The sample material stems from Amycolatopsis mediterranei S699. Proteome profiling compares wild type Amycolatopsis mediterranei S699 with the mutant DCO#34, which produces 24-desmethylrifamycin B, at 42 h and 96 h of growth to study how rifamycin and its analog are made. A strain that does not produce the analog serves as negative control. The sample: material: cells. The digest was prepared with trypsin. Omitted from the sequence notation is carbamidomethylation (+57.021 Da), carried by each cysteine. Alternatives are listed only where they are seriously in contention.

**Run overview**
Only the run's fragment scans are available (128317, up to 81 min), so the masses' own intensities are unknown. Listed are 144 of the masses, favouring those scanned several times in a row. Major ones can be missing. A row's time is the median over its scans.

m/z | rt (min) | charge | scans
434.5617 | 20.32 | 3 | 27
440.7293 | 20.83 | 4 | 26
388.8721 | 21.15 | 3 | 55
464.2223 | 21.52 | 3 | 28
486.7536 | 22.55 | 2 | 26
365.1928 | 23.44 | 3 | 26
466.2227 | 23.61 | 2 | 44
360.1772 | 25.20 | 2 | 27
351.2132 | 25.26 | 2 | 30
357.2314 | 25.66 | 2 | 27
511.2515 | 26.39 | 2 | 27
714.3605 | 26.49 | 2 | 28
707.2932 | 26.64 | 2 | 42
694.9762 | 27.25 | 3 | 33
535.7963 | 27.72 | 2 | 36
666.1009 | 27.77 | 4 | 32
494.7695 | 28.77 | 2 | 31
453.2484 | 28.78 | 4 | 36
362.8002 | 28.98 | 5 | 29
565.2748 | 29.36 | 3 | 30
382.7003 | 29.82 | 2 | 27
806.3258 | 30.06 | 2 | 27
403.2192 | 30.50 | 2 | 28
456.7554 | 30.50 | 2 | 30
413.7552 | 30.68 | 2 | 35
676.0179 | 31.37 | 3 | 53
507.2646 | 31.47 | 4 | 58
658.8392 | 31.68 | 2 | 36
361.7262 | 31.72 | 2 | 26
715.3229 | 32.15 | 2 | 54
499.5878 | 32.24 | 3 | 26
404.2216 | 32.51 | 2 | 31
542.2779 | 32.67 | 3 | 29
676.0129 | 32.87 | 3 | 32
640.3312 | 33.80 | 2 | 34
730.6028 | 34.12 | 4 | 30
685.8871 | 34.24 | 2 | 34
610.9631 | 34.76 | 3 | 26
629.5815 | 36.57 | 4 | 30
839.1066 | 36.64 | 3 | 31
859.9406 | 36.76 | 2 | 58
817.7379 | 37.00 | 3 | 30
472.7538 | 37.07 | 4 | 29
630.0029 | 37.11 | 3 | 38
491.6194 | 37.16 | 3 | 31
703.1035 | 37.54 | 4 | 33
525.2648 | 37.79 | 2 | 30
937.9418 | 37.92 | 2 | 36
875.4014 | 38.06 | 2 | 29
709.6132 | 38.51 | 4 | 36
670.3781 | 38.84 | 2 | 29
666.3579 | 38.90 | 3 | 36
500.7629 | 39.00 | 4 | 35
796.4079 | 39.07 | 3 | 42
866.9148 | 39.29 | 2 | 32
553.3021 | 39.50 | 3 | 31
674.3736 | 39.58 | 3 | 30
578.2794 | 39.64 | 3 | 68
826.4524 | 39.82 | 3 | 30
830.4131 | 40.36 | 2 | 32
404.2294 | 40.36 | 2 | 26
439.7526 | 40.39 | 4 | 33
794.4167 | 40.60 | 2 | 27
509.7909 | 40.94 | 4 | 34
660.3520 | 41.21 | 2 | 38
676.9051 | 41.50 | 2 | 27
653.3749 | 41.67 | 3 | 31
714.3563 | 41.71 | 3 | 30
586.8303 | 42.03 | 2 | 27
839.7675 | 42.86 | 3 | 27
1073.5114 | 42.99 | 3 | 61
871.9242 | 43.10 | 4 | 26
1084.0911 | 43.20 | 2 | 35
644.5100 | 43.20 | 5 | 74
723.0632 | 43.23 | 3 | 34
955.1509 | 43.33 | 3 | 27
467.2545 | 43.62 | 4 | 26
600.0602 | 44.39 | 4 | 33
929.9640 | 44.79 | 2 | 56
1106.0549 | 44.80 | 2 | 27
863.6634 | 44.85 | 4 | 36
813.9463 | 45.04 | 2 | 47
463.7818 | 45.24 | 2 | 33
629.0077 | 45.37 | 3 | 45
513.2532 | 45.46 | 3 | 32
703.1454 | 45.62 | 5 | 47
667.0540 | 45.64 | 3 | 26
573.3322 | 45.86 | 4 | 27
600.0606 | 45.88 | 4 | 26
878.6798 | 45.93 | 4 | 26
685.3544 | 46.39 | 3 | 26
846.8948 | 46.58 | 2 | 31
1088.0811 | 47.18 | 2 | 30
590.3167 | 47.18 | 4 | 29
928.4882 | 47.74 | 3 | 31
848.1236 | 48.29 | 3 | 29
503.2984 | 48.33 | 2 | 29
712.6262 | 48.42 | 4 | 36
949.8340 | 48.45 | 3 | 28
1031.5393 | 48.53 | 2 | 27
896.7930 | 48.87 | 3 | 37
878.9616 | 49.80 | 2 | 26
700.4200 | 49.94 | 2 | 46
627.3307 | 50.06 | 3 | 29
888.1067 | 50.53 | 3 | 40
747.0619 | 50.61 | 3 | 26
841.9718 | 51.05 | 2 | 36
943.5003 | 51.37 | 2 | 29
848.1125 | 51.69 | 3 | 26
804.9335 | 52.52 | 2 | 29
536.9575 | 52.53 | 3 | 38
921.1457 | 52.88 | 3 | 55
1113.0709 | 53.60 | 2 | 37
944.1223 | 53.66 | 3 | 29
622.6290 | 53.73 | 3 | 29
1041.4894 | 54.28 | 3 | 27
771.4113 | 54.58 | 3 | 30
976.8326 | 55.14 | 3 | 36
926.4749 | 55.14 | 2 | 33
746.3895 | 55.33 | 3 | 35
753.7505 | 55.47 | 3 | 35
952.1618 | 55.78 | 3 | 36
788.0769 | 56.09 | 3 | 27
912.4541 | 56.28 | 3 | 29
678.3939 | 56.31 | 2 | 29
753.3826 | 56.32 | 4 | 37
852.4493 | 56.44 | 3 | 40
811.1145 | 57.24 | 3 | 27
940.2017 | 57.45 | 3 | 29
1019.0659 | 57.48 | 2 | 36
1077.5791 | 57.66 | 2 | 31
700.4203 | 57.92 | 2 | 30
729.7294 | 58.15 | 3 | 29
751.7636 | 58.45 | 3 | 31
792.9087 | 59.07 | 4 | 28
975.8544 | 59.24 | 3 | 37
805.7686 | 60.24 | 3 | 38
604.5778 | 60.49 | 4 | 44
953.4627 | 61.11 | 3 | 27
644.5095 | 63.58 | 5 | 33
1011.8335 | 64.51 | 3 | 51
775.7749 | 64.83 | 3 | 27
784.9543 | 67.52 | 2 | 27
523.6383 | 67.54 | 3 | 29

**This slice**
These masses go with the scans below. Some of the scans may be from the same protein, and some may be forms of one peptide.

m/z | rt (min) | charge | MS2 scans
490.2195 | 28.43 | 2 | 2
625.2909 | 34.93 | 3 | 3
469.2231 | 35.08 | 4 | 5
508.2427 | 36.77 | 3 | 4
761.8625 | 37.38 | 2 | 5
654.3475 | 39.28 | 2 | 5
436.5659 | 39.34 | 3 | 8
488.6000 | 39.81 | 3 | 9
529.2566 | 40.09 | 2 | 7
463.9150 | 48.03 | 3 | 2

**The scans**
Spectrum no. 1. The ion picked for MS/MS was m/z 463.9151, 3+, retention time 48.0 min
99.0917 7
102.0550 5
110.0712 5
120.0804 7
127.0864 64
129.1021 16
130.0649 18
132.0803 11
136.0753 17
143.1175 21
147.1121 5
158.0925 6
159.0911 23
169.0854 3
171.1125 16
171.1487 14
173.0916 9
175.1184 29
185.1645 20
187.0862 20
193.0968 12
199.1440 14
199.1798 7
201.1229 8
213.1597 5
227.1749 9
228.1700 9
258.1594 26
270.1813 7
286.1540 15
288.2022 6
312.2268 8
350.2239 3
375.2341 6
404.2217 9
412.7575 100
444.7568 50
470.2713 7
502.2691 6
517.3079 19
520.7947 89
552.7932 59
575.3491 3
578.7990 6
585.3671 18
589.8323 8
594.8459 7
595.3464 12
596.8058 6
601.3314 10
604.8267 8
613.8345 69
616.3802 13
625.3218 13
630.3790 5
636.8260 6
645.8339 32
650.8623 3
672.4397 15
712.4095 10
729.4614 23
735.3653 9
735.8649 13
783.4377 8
Fragment annotation: 158.09 -> y1-NH3+; 159.09 -> immonium W; 175.12 -> y1+; 258.16 -> a2+; 286.15 -> b2+; 288.20 -> y2+; 375.23 -> y3+; 412.76 -> y7-CH4SO++; 444.76 -> y7++; 470.27 -> y8-CH4SO++; 502.27 -> y8++; 520.79 -> y9-CH4SO++; 552.79 -> y9++; 585.37 -> y5+; 613.83 -> y10-CH4SO++; 636.83 -> y10-H2O++; 645.83 -> y10++
Best hit: VWTDM[+15.9949]RPLSLR
How sure: 99%
Next best: none in contention

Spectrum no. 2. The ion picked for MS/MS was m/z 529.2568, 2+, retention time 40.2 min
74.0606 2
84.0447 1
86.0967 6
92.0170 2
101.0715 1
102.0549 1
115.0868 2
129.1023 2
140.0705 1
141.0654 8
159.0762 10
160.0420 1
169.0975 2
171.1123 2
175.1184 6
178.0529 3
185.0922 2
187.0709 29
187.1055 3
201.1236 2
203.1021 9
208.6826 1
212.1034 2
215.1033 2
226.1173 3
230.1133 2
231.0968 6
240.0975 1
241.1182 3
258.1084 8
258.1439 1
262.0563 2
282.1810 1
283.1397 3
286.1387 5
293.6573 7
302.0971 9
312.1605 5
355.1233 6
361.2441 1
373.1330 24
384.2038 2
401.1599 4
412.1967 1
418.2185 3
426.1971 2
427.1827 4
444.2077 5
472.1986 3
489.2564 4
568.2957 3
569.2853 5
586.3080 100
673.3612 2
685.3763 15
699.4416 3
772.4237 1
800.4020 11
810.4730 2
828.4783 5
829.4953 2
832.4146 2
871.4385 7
Fragment annotation: 159.08 -> a2+; 169.10 -> internal PA; 175.12 -> y1+; 187.07 -> b2+; 187.11 -> internal DV-CO; 215.10 -> internal DV; 226.12 -> internal PAG; 230.11 -> a3+; 240.10 -> b3-H2O+; 258.11 -> b3+; 286.14 -> internal ADV; 293.66 -> y5++; 302.10 -> internal DAD; 355.12 -> b4-H2O+; 373.13 -> b4+; 412.20 -> internal PAGW; 418.22 -> y3+; 444.21 -> a5+; 472.20 -> b5+; 489.26 -> y4+; 569.29 -> y5-NH3+; 586.31 -> y5+; 685.38 -> y6+; 800.40 -> y7+; 871.44 -> y8+
Best hit: ADADVPAGWR
How sure: 99%
Next best: none in contention

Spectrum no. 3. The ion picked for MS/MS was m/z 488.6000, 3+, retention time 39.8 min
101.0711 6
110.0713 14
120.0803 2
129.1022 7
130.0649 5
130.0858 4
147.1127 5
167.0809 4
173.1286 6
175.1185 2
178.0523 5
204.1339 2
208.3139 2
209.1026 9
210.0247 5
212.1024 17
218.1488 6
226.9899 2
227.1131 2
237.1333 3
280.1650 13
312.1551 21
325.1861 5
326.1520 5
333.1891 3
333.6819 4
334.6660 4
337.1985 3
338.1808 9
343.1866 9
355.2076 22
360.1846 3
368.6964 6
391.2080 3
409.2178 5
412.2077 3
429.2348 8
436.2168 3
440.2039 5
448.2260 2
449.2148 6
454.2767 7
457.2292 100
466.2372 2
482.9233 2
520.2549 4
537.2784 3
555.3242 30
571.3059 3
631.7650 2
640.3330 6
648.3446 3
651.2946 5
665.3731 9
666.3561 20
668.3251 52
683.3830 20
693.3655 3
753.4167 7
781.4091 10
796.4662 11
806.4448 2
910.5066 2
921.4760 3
Fragment annotation: 101.07 -> immonium Q; 110.07 -> immonium H; 129.10 -> y1-H2O+; 130.09 -> y1-NH3+; 147.11 -> y1+; 209.10 -> internal HA; 212.10 -> internal NP; 218.15 -> y2+; 237.13 -> internal VH; 325.19 -> internal PNI; 326.15 -> b5-NH3++; 333.19 -> y6-H2O++; 333.68 -> y6-NH3++; 334.67 -> b5++; 337.20 -> y3-H2O+; 338.18 -> y3-NH3+; 343.19 -> b2+; 355.21 -> y3+; 391.21 -> b6++; 409.22 -> internal TVHA; 429.23 -> a3+; 440.20 -> b3-NH3+; 454.28 -> y4+; 457.23 -> b3+; 466.24 -> internal QTVH; 482.92 -> precursor-NH3+++; 555.32 -> y5+; 640.33 -> a5+; 651.29 -> b5-NH3+; 665.37 -> y6-H2O+; 666.36 -> y6-NH3+; 668.33 -> b5+; 683.38 -> y6+; 753.42 -> a6+; 781.41 -> b6+; 796.47 -> y7+; 910.51 -> y8+
Best hit: RWNPNIQTVHAK
How sure: 99%
Next best: none in contention

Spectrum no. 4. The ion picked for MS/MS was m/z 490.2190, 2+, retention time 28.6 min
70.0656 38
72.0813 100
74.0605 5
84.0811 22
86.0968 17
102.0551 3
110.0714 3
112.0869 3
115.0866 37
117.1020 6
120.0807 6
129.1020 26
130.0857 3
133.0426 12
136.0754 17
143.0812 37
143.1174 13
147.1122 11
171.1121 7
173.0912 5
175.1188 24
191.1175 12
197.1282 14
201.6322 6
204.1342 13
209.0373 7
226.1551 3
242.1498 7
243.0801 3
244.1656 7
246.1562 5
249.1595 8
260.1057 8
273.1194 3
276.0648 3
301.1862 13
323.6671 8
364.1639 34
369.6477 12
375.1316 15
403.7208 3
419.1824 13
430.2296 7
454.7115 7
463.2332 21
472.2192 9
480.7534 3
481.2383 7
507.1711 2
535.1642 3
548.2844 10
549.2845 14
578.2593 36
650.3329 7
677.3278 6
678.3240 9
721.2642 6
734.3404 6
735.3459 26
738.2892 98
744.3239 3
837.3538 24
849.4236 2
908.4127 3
Fragment annotation: 72.08 -> immonium V; 84.08 -> immonium K-NH3; 115.09 -> a2+; 129.10 -> y1-H2O+; 130.09 -> y1-NH3+; 133.04 -> immonium C(cam); 143.08 -> b2+; 143.12 -> internal AV-CO; 147.11 -> y1+; 171.11 -> internal AV; 204.13 -> y2+; 242.15 -> b3+; 260.11 -> internal VC; 276.06 -> internal CD; 364.16 -> y3+; 369.65 -> y6++; 375.13 -> internal VCD; 419.18 -> y7++; 463.23 -> y4+; 535.16 -> internal CDVC; 578.26 -> y5+; 721.26 -> y6-NH3+; 738.29 -> y6+; 837.35 -> y7+
Best hit: AAVCDVCGK
How sure: 99%
Next best: none in contention
Likely also present: YIRDEGPK, 2+, precursor 489.26. Ions: 244.17 -> y2+; 301.19 -> y3+; 430.23 -> y4+; 548.28 -> b4+; 677.33 -> b5+; 734.34 -> b6+

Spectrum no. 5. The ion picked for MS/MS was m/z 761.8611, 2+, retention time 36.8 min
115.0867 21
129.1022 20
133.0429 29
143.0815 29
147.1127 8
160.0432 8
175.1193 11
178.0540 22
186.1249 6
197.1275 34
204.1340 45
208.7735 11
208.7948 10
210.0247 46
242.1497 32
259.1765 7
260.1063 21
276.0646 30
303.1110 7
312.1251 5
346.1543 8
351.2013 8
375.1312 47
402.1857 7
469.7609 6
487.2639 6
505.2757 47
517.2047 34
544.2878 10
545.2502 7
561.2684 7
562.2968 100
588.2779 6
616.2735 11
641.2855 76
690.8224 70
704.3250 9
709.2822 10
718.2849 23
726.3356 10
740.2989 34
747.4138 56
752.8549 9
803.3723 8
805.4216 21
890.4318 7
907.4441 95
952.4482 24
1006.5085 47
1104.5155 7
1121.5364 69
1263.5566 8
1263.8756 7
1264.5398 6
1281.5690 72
Relative to scan 4, this peptide measures about 543.28 Da heavier. The peaks in common include that scan's b2+, b3+, y1+ and y2+. Shifted by that mass, divided by the ion's charge: scan 4's y3+ to 907.44 (y9+ here), y4+ to 1006.51 (y10+ here), y5+ to 1121.54 (y11+ here), y6+ to 1281.57 (y12+ here), y6++ to 641.29 (y12++ here).
Fragment annotation: 115.09 -> a2+; 129.10 -> y1-H2O+; 133.04 -> immonium C(cam); 143.08 -> b2+; 147.11 -> y1+; 186.12 -> y2-H2O+; 204.13 -> y2+; 242.15 -> b3+; 260.11 -> internal VC; 276.06 -> internal CD; 346.15 -> internal CGK; 351.20 -> y3+; 375.13 -> internal VCD; 505.28 -> y5+; 517.20 -> b5+; 561.27 -> y11++; 562.30 -> y6+; 588.28 -> a6+; 616.27 -> b6+; 641.29 -> y12++; 690.82 -> y13++; 726.34 -> y14++; 747.41 -> y8+; 752.85 -> precursor-H2O++; 907.44 -> y9+; 1006.51 -> y10+; 1104.52 -> y11-NH3+; 1121.54 -> y11+; 1263.56 -> y12-H2O+; 1264.54 -> y12-NH3+; 1281.57 -> y12+
Best hit: AAVCDVCGKGPGFGK
How sure: 99%
Next best: none in contention

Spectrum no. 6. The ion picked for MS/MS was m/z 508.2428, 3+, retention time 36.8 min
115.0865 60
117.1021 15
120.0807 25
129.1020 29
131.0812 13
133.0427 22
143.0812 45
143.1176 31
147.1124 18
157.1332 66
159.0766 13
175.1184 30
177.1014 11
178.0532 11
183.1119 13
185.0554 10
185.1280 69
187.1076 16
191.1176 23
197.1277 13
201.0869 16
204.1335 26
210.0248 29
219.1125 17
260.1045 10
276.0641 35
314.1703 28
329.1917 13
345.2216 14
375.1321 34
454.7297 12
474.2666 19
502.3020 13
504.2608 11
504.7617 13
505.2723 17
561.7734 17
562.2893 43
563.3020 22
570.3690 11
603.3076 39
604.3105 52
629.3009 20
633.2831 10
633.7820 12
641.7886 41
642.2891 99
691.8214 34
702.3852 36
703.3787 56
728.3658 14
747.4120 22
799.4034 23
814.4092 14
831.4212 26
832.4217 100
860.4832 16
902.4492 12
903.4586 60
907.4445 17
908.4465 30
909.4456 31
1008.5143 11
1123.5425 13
Same neutral mass as scan 5, in a different charge state and at about the same time. Shared peaks include scan 5's b2+, y1+, y2+, y5+, y8+ and y9+.
Fragment annotation: 115.09 -> a2+; 120.08 -> immonium F; 129.10 -> y1-H2O+; 133.04 -> immonium C(cam); 143.08 -> b2+; 147.11 -> y1+; 187.11 -> y2-NH3+; 204.13 -> y2+; 505.27 -> y5+; 747.41 -> y8+; 907.44 -> y9+
Best hit: AAVCDVCGKGPGFGK
How sure: 99%
Next best: none in contention

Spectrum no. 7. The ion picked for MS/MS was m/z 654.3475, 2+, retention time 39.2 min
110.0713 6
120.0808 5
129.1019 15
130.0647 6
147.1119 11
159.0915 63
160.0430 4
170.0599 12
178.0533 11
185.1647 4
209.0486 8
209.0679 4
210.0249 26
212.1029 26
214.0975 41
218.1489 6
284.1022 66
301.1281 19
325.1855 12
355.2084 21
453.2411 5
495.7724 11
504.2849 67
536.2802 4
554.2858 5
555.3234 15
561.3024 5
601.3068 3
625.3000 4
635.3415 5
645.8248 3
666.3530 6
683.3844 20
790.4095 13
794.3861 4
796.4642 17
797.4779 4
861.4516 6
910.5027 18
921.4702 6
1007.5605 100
Compared with scan 3, this peptide measures about 156.10 Da lighter. The peaks in common include scan 3's y1+, y2+, y3+, y5+, y6+, y7+ and y8+. Moved by the same mass: that scan's b3+ to 301.13 (b2+ here), b6+ to 625.30 (b5+ here).
Fragment annotation: 110.07 -> immonium H; 129.10 -> y1-H2O+; 147.11 -> y1+; 159.09 -> immonium W; 212.10 -> internal NP; 218.15 -> y2+; 284.10 -> b2-NH3+; 301.13 -> b2+; 325.19 -> internal PNI; 355.21 -> y3+; 453.24 -> internal PNIQ; 495.77 -> y9-NH3++; 504.28 -> y9++; 555.32 -> y5+; 561.30 -> y10++; 625.30 -> b5+; 645.82 -> precursor-NH3++; 666.35 -> y6-NH3+; 683.38 -> y6+; 796.46 -> y7+; 910.50 -> y8+; 1007.56 -> y9+
Best hit: WNPNIQTVHAK
How sure: 99%
Next best: none in contention

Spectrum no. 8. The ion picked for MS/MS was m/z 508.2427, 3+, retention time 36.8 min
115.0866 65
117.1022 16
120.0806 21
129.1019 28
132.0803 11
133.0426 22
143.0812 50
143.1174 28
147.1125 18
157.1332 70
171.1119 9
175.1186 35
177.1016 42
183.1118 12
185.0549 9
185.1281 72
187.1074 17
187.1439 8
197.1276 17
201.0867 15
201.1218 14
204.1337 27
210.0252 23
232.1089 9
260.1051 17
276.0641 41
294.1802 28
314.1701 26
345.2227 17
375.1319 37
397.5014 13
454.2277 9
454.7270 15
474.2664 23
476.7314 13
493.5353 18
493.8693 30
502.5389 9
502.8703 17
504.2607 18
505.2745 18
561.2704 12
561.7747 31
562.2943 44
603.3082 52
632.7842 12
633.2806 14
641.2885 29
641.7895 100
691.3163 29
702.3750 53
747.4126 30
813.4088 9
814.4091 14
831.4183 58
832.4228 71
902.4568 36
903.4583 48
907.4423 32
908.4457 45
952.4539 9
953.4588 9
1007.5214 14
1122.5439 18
The same precursor as scan 6 and at about the same time. The peaks in common include scan 6's b2+, y1+, y2+, y5+, y8+ and y9+.
Fragment annotation: 115.09 -> a2+; 120.08 -> immonium F; 129.10 -> y1-H2O+; 133.04 -> immonium C(cam); 143.08 -> b2+; 147.11 -> y1+; 187.11 -> y2-NH3+; 204.13 -> y2+; 375.13 -> internal VCD; 454.23 -> y9++; 505.27 -> y5+; 561.27 -> y11++; 562.29 -> y6+; 641.29 -> y12++; 747.41 -> y8+; 907.44 -> y9+
Best hit: AAVCDVCGKGPGFGK
How sure: 99%
Next best: none in contention

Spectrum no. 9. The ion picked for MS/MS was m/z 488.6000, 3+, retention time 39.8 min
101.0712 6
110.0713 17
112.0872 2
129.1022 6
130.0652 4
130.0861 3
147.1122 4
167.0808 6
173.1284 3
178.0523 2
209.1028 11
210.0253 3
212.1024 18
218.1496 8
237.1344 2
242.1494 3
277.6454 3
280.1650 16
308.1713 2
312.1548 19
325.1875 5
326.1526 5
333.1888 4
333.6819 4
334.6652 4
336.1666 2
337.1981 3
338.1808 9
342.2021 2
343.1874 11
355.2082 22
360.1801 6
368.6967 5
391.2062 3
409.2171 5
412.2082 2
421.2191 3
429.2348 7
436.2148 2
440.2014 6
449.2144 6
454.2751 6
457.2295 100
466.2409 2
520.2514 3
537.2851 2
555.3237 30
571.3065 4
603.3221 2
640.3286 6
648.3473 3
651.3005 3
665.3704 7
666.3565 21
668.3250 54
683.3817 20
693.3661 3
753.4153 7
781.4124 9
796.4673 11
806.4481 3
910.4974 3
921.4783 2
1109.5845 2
Same precursor as scan 3 and at about the same time. The peaks in common include scan 3's b6++, y1+, y2+, y3+, y4+, y5+, y6+ and y7+.
Fragment annotation: 101.07 -> immonium Q; 110.07 -> immonium H; 112.09 -> immonium R-NH3; 129.10 -> y1-H2O+; 130.09 -> y1-NH3+; 147.11 -> y1+; 209.10 -> internal HA; 212.10 -> internal NP; 218.15 -> y2+; 237.13 -> internal VH; 242.15 -> internal IQ; 277.65 -> b4++; 308.17 -> internal VHA; 325.19 -> internal PNI; 326.15 -> b5-NH3++; 333.19 -> y6-H2O++; 333.68 -> y6-NH3++; 334.67 -> b5++; 337.20 -> y3-H2O+; 338.18 -> y3-NH3+; 343.19 -> b2+; 355.21 -> y3+; 391.21 -> b6++; 409.22 -> internal TVHA; 429.23 -> a3+; 440.20 -> b3-NH3+; 454.28 -> y4+; 457.23 -> b3+; 466.24 -> internal QTVH; 555.32 -> y5+; 640.33 -> a5+; 651.30 -> b5-NH3+; 665.37 -> y6-H2O+; 666.36 -> y6-NH3+; 668.33 -> b5+; 683.38 -> y6+; 753.42 -> a6+; 781.41 -> b6+; 796.47 -> y7+; 1109.58 -> b9+
Best hit: RWNPNIQTVHAK
How sure: 99%
Next best: none in contention

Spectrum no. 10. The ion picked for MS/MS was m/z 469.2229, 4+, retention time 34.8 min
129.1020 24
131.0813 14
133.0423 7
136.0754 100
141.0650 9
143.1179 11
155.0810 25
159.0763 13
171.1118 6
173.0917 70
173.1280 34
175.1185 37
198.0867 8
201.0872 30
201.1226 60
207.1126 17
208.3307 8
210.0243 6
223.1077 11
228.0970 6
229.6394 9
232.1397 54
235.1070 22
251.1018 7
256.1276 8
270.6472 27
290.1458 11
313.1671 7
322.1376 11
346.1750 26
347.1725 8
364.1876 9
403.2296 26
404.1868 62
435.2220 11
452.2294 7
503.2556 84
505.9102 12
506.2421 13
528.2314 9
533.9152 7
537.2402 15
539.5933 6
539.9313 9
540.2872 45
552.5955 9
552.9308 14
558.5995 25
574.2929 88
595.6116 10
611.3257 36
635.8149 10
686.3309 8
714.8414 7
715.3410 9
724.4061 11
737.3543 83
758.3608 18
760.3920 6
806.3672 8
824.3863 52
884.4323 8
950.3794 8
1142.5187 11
Fragment annotation: 133.04 -> immonium C(cam); 173.09 -> a2+; 175.12 -> y1+; 201.09 -> b2+; 270.65 -> y4++; 290.15 -> y2+; 403.23 -> y3+; 505.91 -> y13+++; 506.24 -> y13+++ isotope; 539.59 -> y14+++; 539.93 -> y14+++ isotope; 540.29 -> y4+; 558.60 -> y15+++; 611.33 -> y5+; 635.81 -> y10++; 686.33 -> y11++; 714.84 -> y12++; 715.34 -> y12++ isotope; 724.41 -> y6+; 758.36 -> y13++; 884.43 -> y7+; 1142.52 -> y9+
Best hit: AEGTSGTKEECLAHIDR
How sure: 99%
Next best: none in contention

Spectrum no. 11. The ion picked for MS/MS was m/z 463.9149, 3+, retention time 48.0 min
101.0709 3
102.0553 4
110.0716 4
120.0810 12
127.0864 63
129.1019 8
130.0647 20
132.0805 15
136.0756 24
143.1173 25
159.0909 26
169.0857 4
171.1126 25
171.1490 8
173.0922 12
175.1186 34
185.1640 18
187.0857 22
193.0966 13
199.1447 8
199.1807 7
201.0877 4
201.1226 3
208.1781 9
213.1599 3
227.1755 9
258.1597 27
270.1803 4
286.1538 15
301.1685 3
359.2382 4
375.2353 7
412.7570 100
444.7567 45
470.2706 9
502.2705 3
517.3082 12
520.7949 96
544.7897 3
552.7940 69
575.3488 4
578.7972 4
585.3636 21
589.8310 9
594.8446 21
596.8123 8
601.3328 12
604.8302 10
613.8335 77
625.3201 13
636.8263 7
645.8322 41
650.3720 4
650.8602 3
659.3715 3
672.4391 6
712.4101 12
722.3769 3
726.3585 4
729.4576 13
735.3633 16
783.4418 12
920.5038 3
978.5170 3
Same precursor as scan 1 and at about the same time. The peaks in common include scan 1's b2+, y1+, y3+, y7++, y8++, y9++ and y10++.
Fragment annotation: 159.09 -> immonium W; 175.12 -> y1+; 258.16 -> a2+; 286.15 -> b2+; 375.24 -> y3+; 412.76 -> y7-CH4SO++; 444.76 -> y7++; 470.27 -> y8-CH4SO++; 502.27 -> y8++; 520.79 -> y9-CH4SO++; 552.79 -> y9++; 613.83 -> y10-CH4SO++; 636.83 -> y10-H2O++; 645.83 -> y10++
Best hit: VWTDM[+15.9949]RPLSLR
How sure: 99%
Next best: none in contention

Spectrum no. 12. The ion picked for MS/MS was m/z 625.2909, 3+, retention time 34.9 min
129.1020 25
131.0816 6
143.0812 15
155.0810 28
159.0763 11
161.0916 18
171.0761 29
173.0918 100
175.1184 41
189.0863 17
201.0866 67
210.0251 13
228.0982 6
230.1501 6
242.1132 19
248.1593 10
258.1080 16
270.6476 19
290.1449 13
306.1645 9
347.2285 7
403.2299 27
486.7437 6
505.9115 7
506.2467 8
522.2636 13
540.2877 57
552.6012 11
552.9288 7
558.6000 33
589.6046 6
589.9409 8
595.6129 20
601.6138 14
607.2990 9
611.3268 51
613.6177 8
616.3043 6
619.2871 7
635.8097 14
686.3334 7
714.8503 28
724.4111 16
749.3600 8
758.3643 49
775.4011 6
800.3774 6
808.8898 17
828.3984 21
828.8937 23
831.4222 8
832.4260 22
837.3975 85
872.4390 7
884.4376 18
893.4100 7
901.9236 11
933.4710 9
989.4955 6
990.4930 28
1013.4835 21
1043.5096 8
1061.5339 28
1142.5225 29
Same neutral mass as scan 10, at another charge and at about the same time. The peaks in common include scan 10's y6+, y7+, y9+, y10++, y11++, y12++, y13++ and y15+++.
Fragment annotation: 131.08 -> internal GT-CO; 159.08 -> internal GT; 161.09 -> internal TS-CO; 171.08 -> internal TS-H2O; 173.09 -> a2+; 175.12 -> y1+; 189.09 -> internal TS; 201.09 -> b2+; 230.15 -> internal TK; 258.11 -> b3+; 270.65 -> y4++; 290.14 -> y2+; 306.16 -> y5++; 403.23 -> y3+; 540.29 -> y4+; 558.60 -> y15+++; 601.61 -> y16+++; 611.33 -> y5+; 619.29 -> precursor-H2O+++; 635.81 -> y10++; 686.33 -> y11++; 714.85 -> y12++; 724.41 -> y6+; 749.36 -> y13-H2O++; 758.36 -> y13++; 800.38 -> y14-NH3++; 808.89 -> y14++; 828.40 -> y15-H2O++; 828.89 -> y15-NH3++; 837.40 -> y15++; 884.44 -> y7+; 893.41 -> y16-NH3++; 901.92 -> y16++; 1013.48 -> y8+; 1142.52 -> y9+
Best hit: AEGTSGTKEECLAHIDR
How sure: 90%
Next best: none in contention

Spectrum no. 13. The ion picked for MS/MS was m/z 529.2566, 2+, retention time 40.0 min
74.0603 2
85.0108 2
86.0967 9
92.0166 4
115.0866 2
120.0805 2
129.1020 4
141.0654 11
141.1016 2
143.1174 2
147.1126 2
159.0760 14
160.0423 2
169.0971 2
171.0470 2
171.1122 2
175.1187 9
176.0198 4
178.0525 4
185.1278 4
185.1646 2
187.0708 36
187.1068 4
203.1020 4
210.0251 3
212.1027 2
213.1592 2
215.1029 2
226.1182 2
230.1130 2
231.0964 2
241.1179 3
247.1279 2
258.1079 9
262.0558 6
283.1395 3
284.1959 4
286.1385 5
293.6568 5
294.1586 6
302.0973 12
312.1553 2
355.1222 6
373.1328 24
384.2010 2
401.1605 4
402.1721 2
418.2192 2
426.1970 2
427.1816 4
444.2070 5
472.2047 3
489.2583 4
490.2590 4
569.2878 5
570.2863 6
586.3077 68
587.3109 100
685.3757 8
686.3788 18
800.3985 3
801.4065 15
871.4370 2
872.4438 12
The same precursor as scan 2 and at about the same time. The peaks in common include scan 2's y1+, y3+, y4+, y5+, y5++, y6+, y7+ and y8+.
Fragment annotation: 159.08 -> a2+; 175.12 -> y1+; 187.07 -> b2+; 226.12 -> internal PAG; 230.11 -> a3+; 258.11 -> b3+; 286.14 -> internal ADV; 293.66 -> y5++; 302.10 -> internal DAD; 312.16 -> internal DVP; 355.12 -> b4-H2O+; 373.13 -> b4+; 418.22 -> y3+; 444.21 -> a5+; 472.20 -> b5+; 489.26 -> y4+; 569.29 -> y5-NH3+; 586.31 -> y5+; 685.38 -> y6+; 800.40 -> y7+; 871.44 -> y8+
Best hit: ADADVPAGWR
How sure: 99%
Next best: none in contention

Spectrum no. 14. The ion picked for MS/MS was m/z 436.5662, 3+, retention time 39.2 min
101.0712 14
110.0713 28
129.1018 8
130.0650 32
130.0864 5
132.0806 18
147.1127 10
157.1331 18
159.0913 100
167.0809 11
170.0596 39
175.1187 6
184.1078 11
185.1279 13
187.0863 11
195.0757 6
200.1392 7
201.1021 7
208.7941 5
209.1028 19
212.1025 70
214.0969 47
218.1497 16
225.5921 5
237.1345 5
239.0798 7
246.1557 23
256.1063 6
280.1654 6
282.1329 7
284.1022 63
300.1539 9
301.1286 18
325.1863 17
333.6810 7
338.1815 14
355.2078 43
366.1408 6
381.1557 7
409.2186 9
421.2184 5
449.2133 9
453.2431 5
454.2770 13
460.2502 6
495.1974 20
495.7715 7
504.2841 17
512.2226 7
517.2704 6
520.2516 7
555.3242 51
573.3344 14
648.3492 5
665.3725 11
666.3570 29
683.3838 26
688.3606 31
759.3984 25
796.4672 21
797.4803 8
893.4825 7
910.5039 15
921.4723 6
Same neutral mass as scan 7, in a different charge state and at about the same time. Shared peaks include scan 7's y1+, y2+, y3+, y5+, y6+, y7+, y8+ and y9++.
Fragment annotation: 101.07 -> immonium Q; 110.07 -> immonium H; 129.10 -> y1-H2O+; 130.09 -> y1-NH3+; 147.11 -> y1+; 159.09 -> immonium W; 184.11 -> internal NP-CO; 200.14 -> y2-H2O+; 209.10 -> internal HA; 212.10 -> internal NP; 218.15 -> y2+; 237.13 -> internal VH; 284.10 -> b2-NH3+; 301.13 -> b2+; 325.19 -> internal PNI; 333.68 -> y6-NH3++; 338.18 -> y3-NH3+; 355.21 -> y3+; 381.16 -> b3-NH3+; 409.22 -> internal TVHA; 453.24 -> internal PNIQ; 454.28 -> y4+; 495.20 -> b4-NH3+; 495.77 -> y9-NH3++; 504.28 -> y9++; 512.22 -> b4+; 555.32 -> y5+; 665.37 -> y6-H2O+; 666.36 -> y6-NH3+; 683.38 -> y6+; 796.47 -> y7+; 893.48 -> y8-NH3+; 910.50 -> y8+
Best hit: WNPNIQTVHAK
How sure: 99%
Next best: none in contention

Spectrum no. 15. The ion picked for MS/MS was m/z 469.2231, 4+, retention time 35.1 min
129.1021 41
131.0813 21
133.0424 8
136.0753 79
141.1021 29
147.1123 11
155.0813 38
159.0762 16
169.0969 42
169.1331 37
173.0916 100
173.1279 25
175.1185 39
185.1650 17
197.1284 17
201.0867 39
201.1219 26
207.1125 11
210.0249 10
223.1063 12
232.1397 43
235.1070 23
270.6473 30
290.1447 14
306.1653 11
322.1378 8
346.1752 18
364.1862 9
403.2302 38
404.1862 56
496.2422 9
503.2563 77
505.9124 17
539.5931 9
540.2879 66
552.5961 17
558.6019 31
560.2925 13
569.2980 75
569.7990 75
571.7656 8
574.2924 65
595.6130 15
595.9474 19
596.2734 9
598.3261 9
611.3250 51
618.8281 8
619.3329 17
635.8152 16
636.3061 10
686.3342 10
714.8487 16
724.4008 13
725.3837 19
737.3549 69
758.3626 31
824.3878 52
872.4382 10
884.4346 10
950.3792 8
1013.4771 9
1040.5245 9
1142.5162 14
Same precursor as scan 10 and at about the same time. Shared peaks include that scan's y9+, y10++, y11++, y12++, y13++, y13+++, y14+++ and y15+++.
Fragment annotation: 133.04 -> immonium C(cam); 173.09 -> a2+; 175.12 -> y1+; 201.09 -> b2+; 270.65 -> y4++; 290.14 -> y2+; 306.17 -> y5++; 403.23 -> y3+; 505.91 -> y13+++; 539.59 -> y14+++; 540.29 -> y4+; 558.60 -> y15+++; 571.77 -> y9++; 611.33 -> y5+; 635.82 -> y10++; 686.33 -> y11++; 714.85 -> y12++; 724.40 -> y6+; 758.36 -> y13++; 884.43 -> y7+; 1013.48 -> y8+; 1142.52 -> y9+
Best hit: AEGTSGTKEECLAHIDR
How sure: 99%
Next best: none in contention

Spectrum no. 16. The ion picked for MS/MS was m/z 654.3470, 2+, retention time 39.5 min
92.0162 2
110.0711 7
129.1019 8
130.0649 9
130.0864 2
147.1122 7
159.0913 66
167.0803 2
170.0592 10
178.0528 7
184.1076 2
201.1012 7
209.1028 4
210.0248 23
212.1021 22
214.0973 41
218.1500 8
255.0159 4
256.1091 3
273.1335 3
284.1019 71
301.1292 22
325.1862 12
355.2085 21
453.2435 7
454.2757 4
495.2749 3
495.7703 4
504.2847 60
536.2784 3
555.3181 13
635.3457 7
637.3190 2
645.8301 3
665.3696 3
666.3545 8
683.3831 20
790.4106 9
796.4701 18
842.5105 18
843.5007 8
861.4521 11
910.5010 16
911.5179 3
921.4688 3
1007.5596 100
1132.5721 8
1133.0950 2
The same precursor as scan 7 and at about the same time. Shared peaks include that scan's y2+, y3+, y5+, y6+, y7+, y8+, y9+ and y9++.
Fragment annotation: 110.07 -> immonium H; 129.10 -> y1-H2O+; 130.09 -> y1-NH3+; 147.11 -> y1+; 159.09 -> immonium W; 184.11 -> internal NP-CO; 209.10 -> internal HA; 212.10 -> internal NP; 218.15 -> y2+; 273.13 -> a2+; 284.10 -> b2-NH3+; 301.13 -> b2+; 325.19 -> internal PNI; 355.21 -> y3+; 453.24 -> internal PNIQ; 454.28 -> y4+; 495.27 -> y9-H2O++; 495.77 -> y9-NH3++; 504.28 -> y9++; 555.32 -> y5+; 645.83 -> precursor-NH3++; 665.37 -> y6-H2O+; 666.35 -> y6-NH3+; 683.38 -> y6+; 796.47 -> y7+; 910.50 -> y8+; 1007.56 -> y9+
Best hit: WNPNIQTVHAK
How sure: 99%
Next best: none in contention

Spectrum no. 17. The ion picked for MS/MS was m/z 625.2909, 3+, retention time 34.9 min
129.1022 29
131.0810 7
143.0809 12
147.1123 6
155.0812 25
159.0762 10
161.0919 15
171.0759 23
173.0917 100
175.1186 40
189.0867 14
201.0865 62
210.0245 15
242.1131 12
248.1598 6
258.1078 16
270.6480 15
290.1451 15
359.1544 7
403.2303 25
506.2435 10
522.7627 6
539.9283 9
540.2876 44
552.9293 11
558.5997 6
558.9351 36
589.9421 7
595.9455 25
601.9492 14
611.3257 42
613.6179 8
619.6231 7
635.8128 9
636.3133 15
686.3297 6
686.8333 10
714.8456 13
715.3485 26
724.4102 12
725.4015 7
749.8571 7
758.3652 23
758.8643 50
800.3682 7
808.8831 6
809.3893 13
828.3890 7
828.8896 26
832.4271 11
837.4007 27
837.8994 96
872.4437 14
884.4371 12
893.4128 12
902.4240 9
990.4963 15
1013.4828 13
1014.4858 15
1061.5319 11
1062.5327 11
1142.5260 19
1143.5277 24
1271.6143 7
Same precursor as scan 12 and at about the same time. The peaks in common include that scan's y9+, y10++, y11++, y12++, y13++, y14++, y15++ and y15+++.
Fragment annotation: 131.08 -> internal GT-CO; 159.08 -> internal GT; 161.09 -> internal TS-CO; 171.08 -> internal TS-H2O; 173.09 -> a2+; 175.12 -> y1+; 189.09 -> internal TS; 201.09 -> b2+; 258.11 -> b3+; 270.65 -> y4++; 290.15 -> y2+; 359.15 -> b4+; 403.23 -> y3+; 540.29 -> y4+; 558.60 -> y15+++; 611.33 -> y5+; 619.62 -> precursor-NH3+++; 635.81 -> y10++; 686.33 -> y11++; 686.83 -> y11++ isotope; 714.85 -> y12++; 724.41 -> y6+; 749.86 -> y13-NH3++; 758.37 -> y13++; 800.37 -> y14-NH3++; 808.88 -> y14++; 828.39 -> y15-H2O++; 828.89 -> y15-NH3++; 837.40 -> y15++; 884.44 -> y7+; 893.41 -> y16-NH3++; 1013.48 -> y8+; 1014.49 -> y8+ isotope; 1142.53 -> y9+; 1143.53 -> y9+ isotope
Best hit: AEGTSGTKEECLAHIDR
How sure: 90%
Next best: none in contention

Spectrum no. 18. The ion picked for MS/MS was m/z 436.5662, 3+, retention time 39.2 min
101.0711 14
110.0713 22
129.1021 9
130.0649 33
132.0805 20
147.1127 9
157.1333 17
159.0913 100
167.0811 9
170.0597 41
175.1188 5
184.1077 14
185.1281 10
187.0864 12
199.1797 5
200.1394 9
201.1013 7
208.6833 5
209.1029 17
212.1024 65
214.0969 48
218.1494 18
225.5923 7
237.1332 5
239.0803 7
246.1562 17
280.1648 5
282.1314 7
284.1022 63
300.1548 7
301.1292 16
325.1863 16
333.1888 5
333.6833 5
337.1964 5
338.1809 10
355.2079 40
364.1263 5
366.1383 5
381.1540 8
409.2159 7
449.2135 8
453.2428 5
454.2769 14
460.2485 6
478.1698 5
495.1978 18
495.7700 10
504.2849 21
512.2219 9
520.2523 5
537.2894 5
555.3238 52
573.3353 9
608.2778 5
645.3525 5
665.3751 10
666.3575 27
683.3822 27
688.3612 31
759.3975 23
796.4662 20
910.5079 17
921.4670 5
Same precursor as scan 14 and at about the same time. Shared peaks include that scan's y2+, y3+, y4+, y5+, y6+, y7+, y8+ and y9++.
Fragment annotation: 101.07 -> immonium Q; 110.07 -> immonium H; 129.10 -> y1-H2O+; 147.11 -> y1+; 159.09 -> immonium W; 184.11 -> internal NP-CO; 200.14 -> y2-H2O+; 209.10 -> internal HA; 212.10 -> internal NP; 218.15 -> y2+; 237.13 -> internal VH; 284.10 -> b2-NH3+; 301.13 -> b2+; 325.19 -> internal PNI; 333.19 -> y6-H2O++; 333.68 -> y6-NH3++; 337.20 -> y3-H2O+; 338.18 -> y3-NH3+; 355.21 -> y3+; 381.15 -> b3-NH3+; 409.22 -> internal TVHA; 453.24 -> internal PNIQ; 454.28 -> y4+; 495.20 -> b4-NH3+; 495.77 -> y9-NH3++; 504.28 -> y9++; 512.22 -> b4+; 555.32 -> y5+; 608.28 -> b5-NH3+; 665.38 -> y6-H2O+; 666.36 -> y6-NH3+; 683.38 -> y6+; 796.47 -> y7+; 910.51 -> y8+
Best hit: WNPNIQTVHAK
How sure: 99%
Next best: none in contention

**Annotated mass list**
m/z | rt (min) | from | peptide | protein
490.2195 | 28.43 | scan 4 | AAVCDVCGK | rpmB
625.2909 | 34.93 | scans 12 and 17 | AEGTSGTKEECLAHIDR | MbtH protein (A0A9R0P274)
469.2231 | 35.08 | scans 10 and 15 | AEGTSGTKEECLAHIDR | MbtH protein (A0A9R0P274)
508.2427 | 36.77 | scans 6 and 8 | AAVCDVCGKGPGFGK | rpmB
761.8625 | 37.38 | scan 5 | AAVCDVCGKGPGFGK | rpmB
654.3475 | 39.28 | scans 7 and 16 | WNPNIQTVHAK | rpmB
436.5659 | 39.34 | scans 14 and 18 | WNPNIQTVHAK | rpmB
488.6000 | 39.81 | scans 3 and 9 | RWNPNIQTVHAK | rpmB
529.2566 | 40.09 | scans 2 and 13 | ADADVPAGWR | MbtH protein (A0A9R0P274)
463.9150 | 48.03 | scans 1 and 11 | VWTDM[+15.9949]RPLSLR | MbtH protein (A0A9R0P274)

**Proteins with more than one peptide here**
- Scans 1, 2, 10, 11, 12, 13, 15 and 17: 3 peptides of MbtH protein (RAM_31990, A0A9R0P274). These scans cover residues 29-66 of its 72 residues.
- Scans 3, 4, 5, 6, 7, 8, 9, 14, 16 and 18: 4 peptides of Large ribosomal subunit protein bL28 (rpmB, A0A9R0NTD0). These scans cover residues 2-16 and 28-39 of its 63 residues.